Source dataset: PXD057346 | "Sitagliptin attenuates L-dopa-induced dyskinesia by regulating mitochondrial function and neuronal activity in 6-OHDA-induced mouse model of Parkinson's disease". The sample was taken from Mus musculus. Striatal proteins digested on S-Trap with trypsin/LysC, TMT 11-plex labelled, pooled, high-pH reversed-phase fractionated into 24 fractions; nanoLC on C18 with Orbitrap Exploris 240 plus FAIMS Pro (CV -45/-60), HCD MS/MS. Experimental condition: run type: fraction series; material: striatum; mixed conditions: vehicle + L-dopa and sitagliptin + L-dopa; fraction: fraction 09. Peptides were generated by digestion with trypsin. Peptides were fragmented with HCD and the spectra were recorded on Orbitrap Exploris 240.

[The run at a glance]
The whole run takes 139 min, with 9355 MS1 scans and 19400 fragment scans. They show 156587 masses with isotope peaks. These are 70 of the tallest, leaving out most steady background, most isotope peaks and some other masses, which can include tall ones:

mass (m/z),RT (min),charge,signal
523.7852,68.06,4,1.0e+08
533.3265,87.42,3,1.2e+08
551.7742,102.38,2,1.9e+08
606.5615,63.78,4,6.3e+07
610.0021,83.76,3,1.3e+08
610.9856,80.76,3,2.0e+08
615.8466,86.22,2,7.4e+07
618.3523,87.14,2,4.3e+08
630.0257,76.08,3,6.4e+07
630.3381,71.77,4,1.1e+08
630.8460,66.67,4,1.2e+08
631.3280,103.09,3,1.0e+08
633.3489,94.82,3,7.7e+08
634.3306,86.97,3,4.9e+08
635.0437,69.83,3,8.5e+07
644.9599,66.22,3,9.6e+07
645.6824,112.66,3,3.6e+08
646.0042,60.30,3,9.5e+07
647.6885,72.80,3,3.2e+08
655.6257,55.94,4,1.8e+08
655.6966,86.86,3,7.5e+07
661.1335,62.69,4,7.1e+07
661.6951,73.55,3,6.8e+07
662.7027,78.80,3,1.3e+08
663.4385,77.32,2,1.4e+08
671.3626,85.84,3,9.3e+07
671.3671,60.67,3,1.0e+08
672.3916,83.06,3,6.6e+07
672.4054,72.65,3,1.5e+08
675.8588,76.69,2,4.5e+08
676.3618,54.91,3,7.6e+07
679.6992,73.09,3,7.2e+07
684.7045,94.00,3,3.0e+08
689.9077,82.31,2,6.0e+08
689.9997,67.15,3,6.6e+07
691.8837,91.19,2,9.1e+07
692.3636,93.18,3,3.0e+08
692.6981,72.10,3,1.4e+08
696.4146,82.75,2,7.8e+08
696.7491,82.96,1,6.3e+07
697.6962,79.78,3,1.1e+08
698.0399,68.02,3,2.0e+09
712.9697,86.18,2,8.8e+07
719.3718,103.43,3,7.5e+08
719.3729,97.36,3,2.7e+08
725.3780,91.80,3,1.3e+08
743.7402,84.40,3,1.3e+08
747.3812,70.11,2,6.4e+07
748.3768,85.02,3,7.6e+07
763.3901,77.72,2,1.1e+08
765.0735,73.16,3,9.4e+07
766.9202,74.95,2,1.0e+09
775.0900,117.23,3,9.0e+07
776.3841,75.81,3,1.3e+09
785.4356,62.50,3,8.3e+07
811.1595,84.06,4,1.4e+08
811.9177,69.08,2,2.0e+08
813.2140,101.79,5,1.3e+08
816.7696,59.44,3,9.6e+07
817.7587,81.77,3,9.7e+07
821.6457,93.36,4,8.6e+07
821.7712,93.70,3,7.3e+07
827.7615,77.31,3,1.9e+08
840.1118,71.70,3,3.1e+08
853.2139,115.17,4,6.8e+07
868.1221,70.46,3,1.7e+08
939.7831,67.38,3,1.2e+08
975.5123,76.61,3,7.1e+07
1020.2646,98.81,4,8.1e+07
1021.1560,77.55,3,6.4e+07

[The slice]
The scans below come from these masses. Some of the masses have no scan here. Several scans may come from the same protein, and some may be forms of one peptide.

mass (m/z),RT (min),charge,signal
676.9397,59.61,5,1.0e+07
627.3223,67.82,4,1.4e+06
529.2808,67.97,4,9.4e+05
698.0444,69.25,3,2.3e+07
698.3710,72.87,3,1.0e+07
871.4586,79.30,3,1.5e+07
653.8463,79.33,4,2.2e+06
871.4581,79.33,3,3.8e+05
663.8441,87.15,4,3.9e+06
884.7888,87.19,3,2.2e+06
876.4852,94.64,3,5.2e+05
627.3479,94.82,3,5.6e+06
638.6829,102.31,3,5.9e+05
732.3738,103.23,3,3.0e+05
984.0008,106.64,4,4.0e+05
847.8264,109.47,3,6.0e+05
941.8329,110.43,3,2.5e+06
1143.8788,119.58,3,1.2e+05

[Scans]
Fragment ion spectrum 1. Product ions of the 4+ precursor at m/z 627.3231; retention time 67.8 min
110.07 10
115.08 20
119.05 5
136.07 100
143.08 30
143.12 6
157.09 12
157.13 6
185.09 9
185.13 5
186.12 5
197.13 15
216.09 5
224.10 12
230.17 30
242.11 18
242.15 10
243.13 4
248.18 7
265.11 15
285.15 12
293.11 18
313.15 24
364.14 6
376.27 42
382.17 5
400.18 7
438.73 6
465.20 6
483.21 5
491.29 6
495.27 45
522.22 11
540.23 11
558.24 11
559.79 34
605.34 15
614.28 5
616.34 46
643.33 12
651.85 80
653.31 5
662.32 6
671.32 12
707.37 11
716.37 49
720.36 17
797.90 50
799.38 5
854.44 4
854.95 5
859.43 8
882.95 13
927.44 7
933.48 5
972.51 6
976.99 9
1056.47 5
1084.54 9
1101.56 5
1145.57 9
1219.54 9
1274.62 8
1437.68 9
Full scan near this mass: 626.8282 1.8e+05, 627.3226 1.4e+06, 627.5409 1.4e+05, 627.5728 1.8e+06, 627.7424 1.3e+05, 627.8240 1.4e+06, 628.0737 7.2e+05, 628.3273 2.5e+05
Best candidate: AAVPSGASTGIYEALELRDNDK[TMT6plex] [99%]
From: Alpha-enolase (Eno1, P17182)
Fragment assignments: 376.27: y1, 491.29: y2, 605.34: y3, 720.36: y4, 438.73: y5(2+), 495.27: y6(2+), 559.79: y7(2+), 616.34: y8(2+), 651.85: y9(2+), 716.37: y10(2+), 797.90: y11(2+), 854.44: y12(2+), 882.95: y13(2+), 933.48: y14(2+), 976.99: y15(2+), 1084.54: y18(2+), 143.08: b2, 242.15: b3, 799.38: b10, 859.43: y5-NH3, 972.51: y6-NH3, 1101.56: y7-NH3, 707.37: y10-H2O(2+), 115.08: a2, 157.09: internal-PS-CO, 157.13: internal-AL-CO, 185.09: internal-PS, 185.13: internal-AL, 197.13: internal-VP, 216.09: internal-SGA, 224.10: internal-PSG-H2O, 242.11: internal-PSG, 243.13: internal-LE, 265.11: internal-YE-CO, 293.11: internal-YE, 313.15: internal-PSGA, 364.14: internal-YEA, 400.18: internal-PSGAS, 136.07: Y immonium, 230.17: cleaved tag, 854.95: y12(2+) isotope

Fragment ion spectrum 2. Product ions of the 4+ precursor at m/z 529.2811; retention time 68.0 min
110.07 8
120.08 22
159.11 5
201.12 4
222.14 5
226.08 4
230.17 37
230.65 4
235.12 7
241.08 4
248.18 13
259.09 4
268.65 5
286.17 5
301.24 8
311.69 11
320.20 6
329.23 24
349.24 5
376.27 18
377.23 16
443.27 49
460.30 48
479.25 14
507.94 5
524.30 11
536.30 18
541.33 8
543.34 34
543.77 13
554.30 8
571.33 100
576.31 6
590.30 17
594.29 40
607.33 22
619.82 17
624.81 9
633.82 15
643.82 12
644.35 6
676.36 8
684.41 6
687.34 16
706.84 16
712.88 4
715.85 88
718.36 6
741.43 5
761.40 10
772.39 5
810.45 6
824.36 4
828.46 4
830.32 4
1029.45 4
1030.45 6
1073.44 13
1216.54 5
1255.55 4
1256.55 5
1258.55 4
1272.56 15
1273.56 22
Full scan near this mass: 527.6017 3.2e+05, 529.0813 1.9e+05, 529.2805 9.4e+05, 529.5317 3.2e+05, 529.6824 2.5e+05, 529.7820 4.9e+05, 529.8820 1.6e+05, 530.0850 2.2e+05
Best candidate: [TMT6plex]-VNQIGSVTESLQAC[Carbamidomethyl]K[TMT6plex] + a sodium ion in place of a proton (+21.982 Da) (site open) [70%]; else [TMT6plex]-VNQIGSVTESIQAC[Carbamidomethyl]K[TMT6plex] plus a sodium ion in place of a proton (+21.982 Da), site not determined [20%]
I/L variants: identical fragment masses.
From: Alpha-enolase (Eno1, P17182) (or a close relative)
Fragment assignments for the leading candidate: 376.27: y1, 536.30: y2, 268.65: y2(2+), 607.33: y3, 543.77: y7(2+), 594.29: y8(2+), 643.82: y9(2+), 687.34: y10(2+), 715.85: y11(2+), 772.39: y12(2+), 329.23: b1, 443.27: b2, 571.33: b3, 684.41: b4, 741.43: b5, 828.46: b6, 590.30: y3-NH3, 718.36: y4-NH3, 706.84: y11-H2O(2+), 554.30: b3-NH3, 810.45: b6-H2O, 301.24: a1, 543.34: a3, 201.12: internal-VT, 230.17: cleaved tag

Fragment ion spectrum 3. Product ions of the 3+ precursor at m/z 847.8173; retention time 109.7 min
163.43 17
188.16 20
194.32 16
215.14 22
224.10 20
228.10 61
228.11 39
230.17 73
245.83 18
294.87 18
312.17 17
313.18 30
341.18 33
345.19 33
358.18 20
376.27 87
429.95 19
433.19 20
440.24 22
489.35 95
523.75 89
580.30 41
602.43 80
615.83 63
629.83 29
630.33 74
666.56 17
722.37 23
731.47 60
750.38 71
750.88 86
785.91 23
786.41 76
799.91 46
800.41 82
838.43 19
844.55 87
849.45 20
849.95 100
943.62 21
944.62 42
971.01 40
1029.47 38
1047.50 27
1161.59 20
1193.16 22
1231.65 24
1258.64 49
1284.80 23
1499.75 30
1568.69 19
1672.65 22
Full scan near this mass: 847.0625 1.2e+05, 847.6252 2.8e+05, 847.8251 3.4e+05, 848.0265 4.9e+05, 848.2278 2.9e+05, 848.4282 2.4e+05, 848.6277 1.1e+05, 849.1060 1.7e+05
Best candidate: [TMT6plex]-DIMERGDLVPSGVVLELLK[TMT6plex] [99%]
From: Adenylate kinase isoenzyme 5 (Ak5, Q920P5)
Fragment assignments: 376.27: y1, 489.35: y2, 602.43: y3, 731.47: y4, 844.55: y5, 943.62: y6, 345.19: b1, 523.75: b7(2+), 580.30: b8(2+), 1258.64: b9, 629.83: b9(2+), 1499.75: b12, 750.38: b12(2+), 799.91: b13(2+), 849.45: b14(2+), 1029.47: b7-NH3, 341.18: internal-VPSG, 440.24: internal-PSGVV, 230.17: cleaved tag, 750.88: b12(2+) isotope, 800.41: b13(2+) isotope

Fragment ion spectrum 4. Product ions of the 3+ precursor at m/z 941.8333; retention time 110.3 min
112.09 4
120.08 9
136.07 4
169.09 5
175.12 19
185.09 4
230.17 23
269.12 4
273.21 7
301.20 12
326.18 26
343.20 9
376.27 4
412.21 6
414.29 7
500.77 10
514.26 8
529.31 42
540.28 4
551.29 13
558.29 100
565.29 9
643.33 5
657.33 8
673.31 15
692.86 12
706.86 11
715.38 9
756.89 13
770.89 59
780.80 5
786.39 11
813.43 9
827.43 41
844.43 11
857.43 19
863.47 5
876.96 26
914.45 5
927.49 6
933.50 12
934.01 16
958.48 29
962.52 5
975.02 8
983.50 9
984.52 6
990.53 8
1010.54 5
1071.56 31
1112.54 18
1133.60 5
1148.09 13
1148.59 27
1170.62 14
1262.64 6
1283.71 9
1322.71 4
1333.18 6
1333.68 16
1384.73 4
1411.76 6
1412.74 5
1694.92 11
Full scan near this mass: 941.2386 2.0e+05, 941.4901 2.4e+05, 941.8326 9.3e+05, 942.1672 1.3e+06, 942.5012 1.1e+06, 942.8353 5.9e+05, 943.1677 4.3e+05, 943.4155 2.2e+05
Best candidate: [TMT6plex]-ALDWEREPSVQLVLTALDGGTPAR [99%]
From: Protocadherin gamma-C3 (Pcdhgc3, Q91XX1)
Fragment assignments: 175.12: y1, 343.20: y3, 558.29: y6, 673.31: y7, 786.39: y8, 857.43: y9, 958.48: y10, 1071.56: y11, 1283.71: y13, 1411.76: y14, 1694.92: y17, 990.53: y19(2+), 1148.09: y21(2+), 301.20: b1, 414.29: b2, 529.31: b3, 715.38: b4, 844.43: b5, 500.77: b6(2+), 565.29: b7(2+), 657.33: b9(2+), 706.86: b10(2+), 770.89: b11(2+), 827.43: b12(2+), 876.96: b13(2+), 933.50: b14(2+), 1133.60: b18(2+), 326.18: y3-NH3, 540.28: y6-H2O, 983.50: b6-NH3, 1112.54: b7-NH3, 975.02: b15-H2O(2+), 1010.54: b16-H2O(2+), 273.21: a1, 169.09: internal-PA, 185.09: internal-PS, 412.21: internal-PSVQ, 112.09: R-NH3 immonium, 230.17: cleaved tag, 934.01: b14(2+) isotope, 1148.59: y21(2+) isotope

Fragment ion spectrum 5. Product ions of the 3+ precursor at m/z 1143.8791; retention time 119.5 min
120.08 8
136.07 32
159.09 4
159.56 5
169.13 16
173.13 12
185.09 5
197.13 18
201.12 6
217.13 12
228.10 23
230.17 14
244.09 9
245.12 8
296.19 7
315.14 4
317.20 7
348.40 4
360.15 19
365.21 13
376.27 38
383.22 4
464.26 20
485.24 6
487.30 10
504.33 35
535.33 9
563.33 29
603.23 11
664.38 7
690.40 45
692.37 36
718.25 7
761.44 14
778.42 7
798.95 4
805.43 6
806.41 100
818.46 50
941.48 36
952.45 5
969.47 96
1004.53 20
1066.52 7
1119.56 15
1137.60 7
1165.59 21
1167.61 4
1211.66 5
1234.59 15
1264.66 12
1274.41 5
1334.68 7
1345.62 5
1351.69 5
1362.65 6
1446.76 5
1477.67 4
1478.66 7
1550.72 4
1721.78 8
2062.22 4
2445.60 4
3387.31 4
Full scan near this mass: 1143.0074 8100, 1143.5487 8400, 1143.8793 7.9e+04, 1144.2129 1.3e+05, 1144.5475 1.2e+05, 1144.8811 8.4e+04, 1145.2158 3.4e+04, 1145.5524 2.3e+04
Best candidate: [TMT6plex]-SFVQ[Deamidated]NYPVVSIEDPFDQDDWGAWQK[TMT6plex] [95%]
From: Alpha-enolase (Eno1, P17182)
Fragment assignments: 376.27: y1, 504.33: y2, 690.40: y3, 761.44: y4, 818.46: y5, 1004.53: y6, 1119.56: y7, 1234.59: y8, 1362.65: y9, 1477.67: y10, 1721.78: y12, 317.20: b1, 464.26: b2, 563.33: b3, 692.37: b4, 806.41: b5, 969.47: b6, 1066.52: b7, 1165.59: b8, 1264.66: b9, 1351.69: b10, 487.30: y2-NH3, 1345.62: y9-NH3, 952.45: b6-NH3, 1446.76: b11-H2O, 535.33: a3, 664.38: a4, 778.42: a5, 941.48: a6, 1137.60: a8, 169.13: internal-PV-CO, 173.13: internal-SI-CO, 197.13: internal-PV, 201.12: internal-SI, 217.13: internal-PF-CO, 244.09: internal-Q[Deamidated]N, 245.12: internal-PF, 296.19: internal-PVV, 315.14: internal-WQ, 360.15: internal-DPF, 383.22: internal-PVVS, 603.23: internal-PFDQD, 718.25: internal-PFDQDD, 120.08: F immonium, 136.07: Y immonium, 159.09: W immonium, 230.17: cleaved tag

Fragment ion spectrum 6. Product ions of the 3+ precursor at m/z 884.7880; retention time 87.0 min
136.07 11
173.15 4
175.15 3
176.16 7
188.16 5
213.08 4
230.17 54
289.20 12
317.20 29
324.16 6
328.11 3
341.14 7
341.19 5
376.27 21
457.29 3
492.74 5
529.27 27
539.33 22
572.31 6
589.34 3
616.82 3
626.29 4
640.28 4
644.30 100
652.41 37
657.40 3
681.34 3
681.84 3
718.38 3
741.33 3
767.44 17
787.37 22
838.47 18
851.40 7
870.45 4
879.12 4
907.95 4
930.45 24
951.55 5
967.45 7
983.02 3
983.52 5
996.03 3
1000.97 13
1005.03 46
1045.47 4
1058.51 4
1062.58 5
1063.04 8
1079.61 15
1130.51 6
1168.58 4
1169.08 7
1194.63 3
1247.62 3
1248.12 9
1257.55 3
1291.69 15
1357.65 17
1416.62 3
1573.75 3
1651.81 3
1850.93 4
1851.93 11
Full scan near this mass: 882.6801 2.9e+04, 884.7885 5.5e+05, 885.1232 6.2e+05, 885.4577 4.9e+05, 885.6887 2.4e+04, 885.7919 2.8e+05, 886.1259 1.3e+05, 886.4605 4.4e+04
Best candidate: [TMT6plex]-SPDDPSRYITPDQLADLYK[TMT6plex] [99%]
From: Alpha-enolase (Eno1, P17182)
Fragment assignments: 376.27: y1, 539.33: y2, 652.41: y3, 767.44: y4, 838.47: y5, 951.55: y6, 1079.61: y7, 1194.63: y8, 1291.69: y9, 1005.03: y15(2+), 1168.58: y18(2+), 317.20: b1, 529.27: b3, 644.30: b4, 492.74: b7(2+), 681.34: b10(2+), 1573.75: b12, 787.37: b12(2+), 851.40: b13(2+), 907.95: b14(2+), 1000.97: b16(2+), 1062.58: y7-NH3, 996.03: y15-H2O(2+), 626.29: b4-H2O, 967.45: b7-NH3, 1130.51: b8-NH3, 289.20: a1, 879.12: precursor-NH3(3+), 213.08: internal-PD, 328.11: internal-PDD, 341.14: internal-PDQ, 341.19: internal-PSR, 640.28: internal-PDQLAD, 718.38: internal-PSRYIT, 136.07: Y immonium, 230.17: cleaved tag, 681.84: b10(2+) isotope, 1169.08: y18(2+) isotope

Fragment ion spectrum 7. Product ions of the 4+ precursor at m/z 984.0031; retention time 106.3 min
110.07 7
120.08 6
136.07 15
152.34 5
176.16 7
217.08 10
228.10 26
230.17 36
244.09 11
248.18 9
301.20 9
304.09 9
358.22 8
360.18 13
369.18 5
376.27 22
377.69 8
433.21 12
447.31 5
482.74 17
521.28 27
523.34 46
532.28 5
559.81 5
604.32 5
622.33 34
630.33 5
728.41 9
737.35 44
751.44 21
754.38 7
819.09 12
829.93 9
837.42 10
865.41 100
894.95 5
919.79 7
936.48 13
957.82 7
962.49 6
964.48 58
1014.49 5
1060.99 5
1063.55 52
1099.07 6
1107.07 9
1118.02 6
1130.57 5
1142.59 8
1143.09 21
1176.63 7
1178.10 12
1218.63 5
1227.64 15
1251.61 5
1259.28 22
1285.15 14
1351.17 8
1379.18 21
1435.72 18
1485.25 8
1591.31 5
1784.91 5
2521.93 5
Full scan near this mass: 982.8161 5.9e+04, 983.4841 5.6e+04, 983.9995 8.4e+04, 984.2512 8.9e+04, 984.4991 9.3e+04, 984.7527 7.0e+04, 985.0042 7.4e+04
Best candidate: [TMT6plex]-AGYTDQVVIGMDVAASEFYRSGK[TMT6plex]YDLDFK[TMT6plex] [99%]
From: Alpha-enolase (Eno1, P17182)
Fragment assignments: 376.27: y1, 523.34: y2, 751.44: y4, 1107.07: y14(2+), 1142.59: y15(2+), 1178.10: y16(2+), 1227.64: y17(2+), 1285.15: y18(2+), 1379.18: y20(2+), 919.79: y20(3+), 1435.72: y21(2+), 1485.25: y22(2+), 301.20: b1, 358.22: b2, 521.28: b3, 622.33: b4, 737.35: b5, 865.41: b6, 964.48: b7, 1063.55: b8, 1176.63: b9, 1218.63: y17-H2O(2+), 604.32: b4-H2O, 837.42: a6, 936.48: a7, 217.08: internal-TD, 244.09: internal-DQ, 304.09: internal-GMD, 120.08: F immonium, 136.07: Y immonium, 230.17: cleaved tag, 1143.09: y15(2+) isotope

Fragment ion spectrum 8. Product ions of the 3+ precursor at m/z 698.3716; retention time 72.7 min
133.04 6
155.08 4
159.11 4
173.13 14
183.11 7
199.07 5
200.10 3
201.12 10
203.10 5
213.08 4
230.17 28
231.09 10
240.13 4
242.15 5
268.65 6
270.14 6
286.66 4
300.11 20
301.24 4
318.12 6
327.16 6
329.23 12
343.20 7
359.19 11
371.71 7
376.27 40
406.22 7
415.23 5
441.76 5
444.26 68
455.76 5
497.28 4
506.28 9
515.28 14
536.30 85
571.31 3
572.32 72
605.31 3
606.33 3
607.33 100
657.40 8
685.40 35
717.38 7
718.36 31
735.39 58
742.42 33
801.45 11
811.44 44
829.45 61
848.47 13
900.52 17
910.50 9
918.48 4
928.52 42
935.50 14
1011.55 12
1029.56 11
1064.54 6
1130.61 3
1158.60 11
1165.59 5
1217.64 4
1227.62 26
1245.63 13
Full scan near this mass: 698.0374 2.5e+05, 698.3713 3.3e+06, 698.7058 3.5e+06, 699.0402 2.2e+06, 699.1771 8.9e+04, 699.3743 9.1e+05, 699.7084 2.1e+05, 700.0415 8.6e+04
Best candidate: [TMT6plex]-VN[Deamidated]QIGSVTESLQAC[Carbamidomethyl]K[TMT6plex] [80%]; else [TMT6plex]-VN[Deamidated]QIGSVTESIQAC[Carbamidomethyl]K[TMT6plex] [20%]
I/L variants: identical fragment masses.
From: Alpha-enolase (Eno1, P17182) (or a close relative)
Fragment assignments for the leading candidate: 376.27: y1, 536.30: y2, 268.65: y2(2+), 607.33: y3, 735.39: y4, 848.47: y5, 935.50: y6, 1064.54: y7, 1165.59: y8, 329.23: b1, 444.26: b2, 572.32: b3, 685.40: b4, 742.42: b5, 829.45: b6, 928.52: b7, 1029.56: b8, 1158.60: b9, 1245.63: b10, 717.38: y4-H2O, 718.36: y4-NH3, 918.48: y6-NH3, 811.44: b6-H2O, 910.50: b7-H2O, 1011.55: b8-H2O, 1227.62: b10-H2O, 301.24: a1, 657.40: a4, 801.45: a6, 900.52: a7, 1130.61: a9, 1217.64: a10, 173.13: internal-VT-CO, 183.11: internal-VT-H2O, 200.10: internal-QA, 201.12: internal-VT, 203.10: internal-TE-CO, 213.08: internal-TE-H2O, 231.09: internal-TE, 242.15: internal-QI, 300.11: internal-TES-H2O, 318.12: internal-TES, 133.04: C(cam) immonium, 230.17: cleaved tag

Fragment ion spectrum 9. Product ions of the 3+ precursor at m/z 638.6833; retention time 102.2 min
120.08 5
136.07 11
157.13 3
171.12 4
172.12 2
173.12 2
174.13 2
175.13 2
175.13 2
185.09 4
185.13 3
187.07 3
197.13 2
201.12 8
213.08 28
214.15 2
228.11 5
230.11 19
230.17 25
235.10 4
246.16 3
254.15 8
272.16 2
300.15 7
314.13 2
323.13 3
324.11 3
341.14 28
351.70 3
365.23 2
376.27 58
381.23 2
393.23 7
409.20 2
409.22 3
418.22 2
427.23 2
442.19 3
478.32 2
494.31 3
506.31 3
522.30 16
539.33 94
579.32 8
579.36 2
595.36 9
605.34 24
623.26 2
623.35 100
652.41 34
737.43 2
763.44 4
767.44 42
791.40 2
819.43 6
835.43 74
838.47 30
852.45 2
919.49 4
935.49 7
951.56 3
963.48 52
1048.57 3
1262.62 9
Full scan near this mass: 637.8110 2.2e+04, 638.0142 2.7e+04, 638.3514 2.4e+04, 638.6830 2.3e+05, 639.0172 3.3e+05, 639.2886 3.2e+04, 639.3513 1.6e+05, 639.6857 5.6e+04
Best candidate: no reliable match

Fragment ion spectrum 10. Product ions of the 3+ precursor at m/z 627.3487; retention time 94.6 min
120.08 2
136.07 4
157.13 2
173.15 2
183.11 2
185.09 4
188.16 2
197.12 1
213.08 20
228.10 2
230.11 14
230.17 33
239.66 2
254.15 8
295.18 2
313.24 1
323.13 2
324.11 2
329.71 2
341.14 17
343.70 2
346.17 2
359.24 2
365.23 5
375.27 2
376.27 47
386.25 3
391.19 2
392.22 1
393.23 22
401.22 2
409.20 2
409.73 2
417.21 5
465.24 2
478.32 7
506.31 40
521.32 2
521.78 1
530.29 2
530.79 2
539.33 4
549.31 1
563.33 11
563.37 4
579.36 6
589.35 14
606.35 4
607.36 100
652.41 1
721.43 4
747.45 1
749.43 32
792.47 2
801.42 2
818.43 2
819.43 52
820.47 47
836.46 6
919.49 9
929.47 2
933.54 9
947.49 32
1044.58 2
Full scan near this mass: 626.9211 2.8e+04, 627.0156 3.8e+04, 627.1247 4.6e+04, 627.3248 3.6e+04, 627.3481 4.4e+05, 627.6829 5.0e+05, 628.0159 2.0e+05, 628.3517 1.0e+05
Against scan 6, the neutral mass is about 772.32 Da lighter. Recurring here: scan 6's y1, y2 and y3.
Best candidate: [TMT6plex]-YITPDQLAD[Dehydrated]LYK[TMT6plex] [90%]
From: Alpha-enolase (Eno1, P17182)
Fragment assignments: 376.27: y1, 539.33: y2, 652.41: y3, 749.43: y4, 820.47: y5, 933.54: y6, 393.23: b1, 506.31: b2, 607.36: b3, 819.43: b5, 947.49: b6, 359.24: y1-NH3, 521.32: y2-H2O, 1044.58: y7-NH3, 589.35: b3-H2O, 801.42: b5-H2O, 929.47: b6-H2O, 365.23: a1, 478.32: a2, 579.36: a3, 919.49: a6, 185.09: internal-PD-CO, 213.08: internal-PD, 341.14: internal-PDQ, 136.07: Y immonium, 230.17: cleaved tag

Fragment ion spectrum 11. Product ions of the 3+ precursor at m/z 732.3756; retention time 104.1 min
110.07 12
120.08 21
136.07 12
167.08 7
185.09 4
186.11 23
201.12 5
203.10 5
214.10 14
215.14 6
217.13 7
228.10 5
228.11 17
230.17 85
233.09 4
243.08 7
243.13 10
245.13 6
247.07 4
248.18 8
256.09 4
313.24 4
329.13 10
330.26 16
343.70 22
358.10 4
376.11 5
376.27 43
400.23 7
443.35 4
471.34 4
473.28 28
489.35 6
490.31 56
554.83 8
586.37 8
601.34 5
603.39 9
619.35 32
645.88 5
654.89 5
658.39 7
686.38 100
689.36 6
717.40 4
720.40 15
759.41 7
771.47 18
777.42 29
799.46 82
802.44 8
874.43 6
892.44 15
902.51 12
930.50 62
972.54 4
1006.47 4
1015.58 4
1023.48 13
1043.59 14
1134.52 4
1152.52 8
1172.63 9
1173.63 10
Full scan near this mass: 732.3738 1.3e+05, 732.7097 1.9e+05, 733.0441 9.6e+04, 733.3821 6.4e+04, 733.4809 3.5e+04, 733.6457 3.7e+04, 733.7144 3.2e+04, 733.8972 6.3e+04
Best candidate: [TMT6plex]-IDK[Succinyl]LMIEMDGTENK[TMT6plex] [90%]
From: Alpha-enolase (Eno1, P17182)
Fragment assignments: 376.27: y1, 490.31: y2, 619.35: y3, 720.40: y4, 777.42: y5, 892.44: y6, 1023.48: y7, 1152.52: y8, 686.38: b3, 343.70: b3(2+), 799.46: b4, 400.23: b4(2+), 930.50: b5, 1043.59: b6, 1172.63: b7, 473.28: y2-NH3, 601.34: y3-H2O, 759.41: y5-H2O, 874.43: y6-H2O, 1134.52: y8-H2O, 658.39: a3, 771.47: a4, 902.51: a5, 215.14: internal-IE-CO, 217.13: internal-LM-CO, 243.13: internal-IE, 245.13: internal-LM, 247.07: internal-MD, 358.10: internal-EMD-H2O, 376.11: internal-EMD, 230.17: cleaved tag, 1173.63: b7 isotope

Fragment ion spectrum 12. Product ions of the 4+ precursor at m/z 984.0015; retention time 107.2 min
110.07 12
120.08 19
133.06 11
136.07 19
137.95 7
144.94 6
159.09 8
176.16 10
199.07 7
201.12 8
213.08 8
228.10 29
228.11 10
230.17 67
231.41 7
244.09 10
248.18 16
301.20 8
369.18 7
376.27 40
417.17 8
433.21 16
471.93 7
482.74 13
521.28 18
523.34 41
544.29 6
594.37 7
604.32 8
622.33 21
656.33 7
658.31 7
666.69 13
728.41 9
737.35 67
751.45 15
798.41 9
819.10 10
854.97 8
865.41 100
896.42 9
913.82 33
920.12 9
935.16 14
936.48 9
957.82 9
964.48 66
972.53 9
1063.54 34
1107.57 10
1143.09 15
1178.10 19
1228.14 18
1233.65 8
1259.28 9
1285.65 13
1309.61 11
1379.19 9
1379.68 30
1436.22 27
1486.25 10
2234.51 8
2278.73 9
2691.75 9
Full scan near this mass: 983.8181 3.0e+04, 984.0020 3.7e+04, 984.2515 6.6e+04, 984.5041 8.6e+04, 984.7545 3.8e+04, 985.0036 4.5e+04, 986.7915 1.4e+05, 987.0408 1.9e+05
Same precursor as scan 7. The peaks in common include that scan's b6, b7, b8, y1, y2, y4, y16(2+) and y20(2+).
Best candidate: [TMT6plex]-AGYTDQVVIGMDVAASEFYRSGK[TMT6plex]YDLDFK[TMT6plex] [90%]
From: Alpha-enolase (Eno1, P17182)
Fragment assignments: 376.27: y1, 523.34: y2, 751.45: y4, 1178.10: y16(2+), 1379.19: y20(2+), 301.20: b1, 521.28: b3, 622.33: b4, 737.35: b5, 865.41: b6, 964.48: b7, 1063.54: b8, 1233.65: b10, 604.32: b4-H2O, 936.48: a7, 244.09: internal-DQ, 417.17: internal-IGMD, 120.08: F immonium, 136.07: Y immonium, 230.17: cleaved tag

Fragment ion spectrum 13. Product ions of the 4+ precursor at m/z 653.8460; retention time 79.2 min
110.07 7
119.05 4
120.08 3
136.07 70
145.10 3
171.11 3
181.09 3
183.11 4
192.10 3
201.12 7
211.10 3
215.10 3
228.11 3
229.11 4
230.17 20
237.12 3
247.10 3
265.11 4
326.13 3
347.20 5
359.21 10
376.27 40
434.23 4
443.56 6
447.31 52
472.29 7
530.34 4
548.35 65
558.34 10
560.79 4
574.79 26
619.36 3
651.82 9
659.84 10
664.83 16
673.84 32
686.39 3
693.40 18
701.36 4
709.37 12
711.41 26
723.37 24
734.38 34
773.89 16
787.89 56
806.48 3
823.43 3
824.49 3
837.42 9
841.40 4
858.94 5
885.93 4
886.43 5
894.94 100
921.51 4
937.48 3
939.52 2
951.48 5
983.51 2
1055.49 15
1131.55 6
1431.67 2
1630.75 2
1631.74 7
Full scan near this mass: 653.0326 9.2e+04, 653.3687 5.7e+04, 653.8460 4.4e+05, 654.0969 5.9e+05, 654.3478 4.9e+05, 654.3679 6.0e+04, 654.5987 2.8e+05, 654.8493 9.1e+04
Best candidate: [TMT6plex]-EIFDSRGNPTVEVDLYTAK[TMT6plex] [99%]
From: Alpha-enolase (Eno1, P17182)
Fragment assignments: 376.27: y1, 447.31: y2, 548.35: y3, 711.41: y4, 824.49: y5, 939.52: y6, 359.21: b1, 472.29: b2, 619.36: b3, 734.38: b4, 574.79: b8(2+), 673.84: b10(2+), 723.37: b11(2+), 787.89: b12(2+), 837.42: b13(2+), 894.94: b14(2+), 951.48: b15(2+), 530.34: y3-H2O, 693.40: y4-H2O, 347.20: y4-H2O(2+), 806.48: y5-H2O, 921.51: y6-H2O, 1131.55: b8-NH3, 664.83: b10-H2O(2+), 885.93: b14-H2O(2+), 886.43: b14-NH3(2+), 183.11: internal-TV-H2O, 201.12: internal-TV, 211.10: internal-VE-H2O, 215.10: internal-VD, 229.11: internal-VE, 237.12: internal-YT-CO, 247.10: internal-YT-H2O, 265.11: internal-YT, 120.08: F immonium, 136.07: Y immonium, 230.17: cleaved tag

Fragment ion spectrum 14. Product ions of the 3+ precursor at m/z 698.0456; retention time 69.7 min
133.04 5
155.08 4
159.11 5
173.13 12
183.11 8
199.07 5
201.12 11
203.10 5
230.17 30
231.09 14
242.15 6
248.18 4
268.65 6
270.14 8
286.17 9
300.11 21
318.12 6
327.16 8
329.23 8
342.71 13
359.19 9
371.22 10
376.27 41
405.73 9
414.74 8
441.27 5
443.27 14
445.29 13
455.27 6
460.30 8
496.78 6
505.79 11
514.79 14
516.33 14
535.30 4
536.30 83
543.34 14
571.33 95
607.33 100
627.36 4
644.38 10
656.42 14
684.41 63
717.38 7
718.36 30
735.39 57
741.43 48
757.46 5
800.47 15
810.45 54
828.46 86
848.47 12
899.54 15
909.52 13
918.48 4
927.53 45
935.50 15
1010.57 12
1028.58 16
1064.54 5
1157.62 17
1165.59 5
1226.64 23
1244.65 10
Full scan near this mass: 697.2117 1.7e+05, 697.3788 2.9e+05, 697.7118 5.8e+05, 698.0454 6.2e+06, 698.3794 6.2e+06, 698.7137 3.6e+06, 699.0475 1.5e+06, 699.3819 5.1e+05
Best candidate: [TMT6plex]-VNQIGSVTESLQAC[Carbamidomethyl]K[TMT6plex] [60%]; else [TMT6plex]-VNQIGSVTESIQAC[Carbamidomethyl]K[TMT6plex] [35%]
I/L variants: identical fragment masses.
From: Alpha-enolase (Eno1, P17182) (or a close relative)
Fragment assignments for the leading candidate: 376.27: y1, 536.30: y2, 268.65: y2(2+), 607.33: y3, 735.39: y4, 848.47: y5, 935.50: y6, 1064.54: y7, 1165.59: y8, 329.23: b1, 443.27: b2, 571.33: b3, 684.41: b4, 741.43: b5, 828.46: b6, 927.53: b7, 1028.58: b8, 1157.62: b9, 1244.65: b10, 717.38: y4-H2O, 718.36: y4-NH3, 918.48: y6-NH3, 810.45: b6-H2O, 909.52: b7-H2O, 1010.57: b8-H2O, 1226.64: b10-H2O, 543.34: a3, 656.42: a4, 800.47: a6, 899.54: a7, 173.13: internal-VT-CO, 183.11: internal-VT-H2O, 201.12: internal-VT, 203.10: internal-TE-CO, 231.09: internal-TE, 242.15: internal-QI, 300.11: internal-TES-H2O, 318.12: internal-TES, 133.04: C(cam) immonium, 230.17: cleaved tag

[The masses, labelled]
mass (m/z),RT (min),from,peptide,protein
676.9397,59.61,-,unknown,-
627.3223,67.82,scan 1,AAVPSGASTGIYEALELRDNDK[TMT6plex],Eno1
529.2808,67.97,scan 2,[TMT6plex]-VNQIGSVTESLQAC[Carbamidomethyl]K[TMT6plex] with a sodium ion in place of a proton (+21.982 Da) (unlocalised) (I or L uncertain),Eno1 (or a close relative)
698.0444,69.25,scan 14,[TMT6plex]-VNQIGSVTESLQAC[Carbamidomethyl]K[TMT6plex] (I or L uncertain),Eno1 (or a close relative)
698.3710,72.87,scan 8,[TMT6plex]-VN[Deamidated]QIGSVTESLQAC[Carbamidomethyl]K[TMT6plex] (I or L uncertain),Eno1 (or a close relative)
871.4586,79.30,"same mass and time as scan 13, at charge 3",[TMT6plex]-EIFDSRGNPTVEVDLYTAK[TMT6plex],Eno1
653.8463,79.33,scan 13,[TMT6plex]-EIFDSRGNPTVEVDLYTAK[TMT6plex],Eno1
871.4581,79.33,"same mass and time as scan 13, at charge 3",[TMT6plex]-EIFDSRGNPTVEVDLYTAK[TMT6plex],Eno1
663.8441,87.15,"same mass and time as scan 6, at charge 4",[TMT6plex]-SPDDPSRYITPDQLADLYK[TMT6plex],Eno1
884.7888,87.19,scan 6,[TMT6plex]-SPDDPSRYITPDQLADLYK[TMT6plex],Eno1
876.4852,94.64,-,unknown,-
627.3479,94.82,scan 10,[TMT6plex]-YITPDQLAD[Dehydrated]LYK[TMT6plex],Eno1
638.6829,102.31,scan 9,unknown,-
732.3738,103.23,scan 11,[TMT6plex]-IDK[Succinyl]LMIEMDGTENK[TMT6plex],Eno1
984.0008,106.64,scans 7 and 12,[TMT6plex]-AGYTDQVVIGMDVAASEFYRSGK[TMT6plex]YDLDFK[TMT6plex],Eno1
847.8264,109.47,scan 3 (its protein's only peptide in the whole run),[TMT6plex]-DIMERGDLVPSGVVLELLK[TMT6plex],Ak5 (rests on one peptide)
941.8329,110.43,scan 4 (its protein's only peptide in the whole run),[TMT6plex]-ALDWEREPSVQLVLTALDGGTPAR,Pcdhgc3 (rests on one peptide)
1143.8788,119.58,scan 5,[TMT6plex]-SFVQ[Deamidated]NYPVVSIEDPFDQDDWGAWQK[TMT6plex],Eno1

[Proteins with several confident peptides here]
- Scans 1, 2, 5, 6, 7, 8, 10, 11, 12, 13 and 14: 8 peptides of Alpha-enolase (Eno1, P17182). These scans cover residues 10-28, 33-54, 90-103, 234-306 and 344-358 of its 434 residues. 1 of the peptides could also come from a close relative.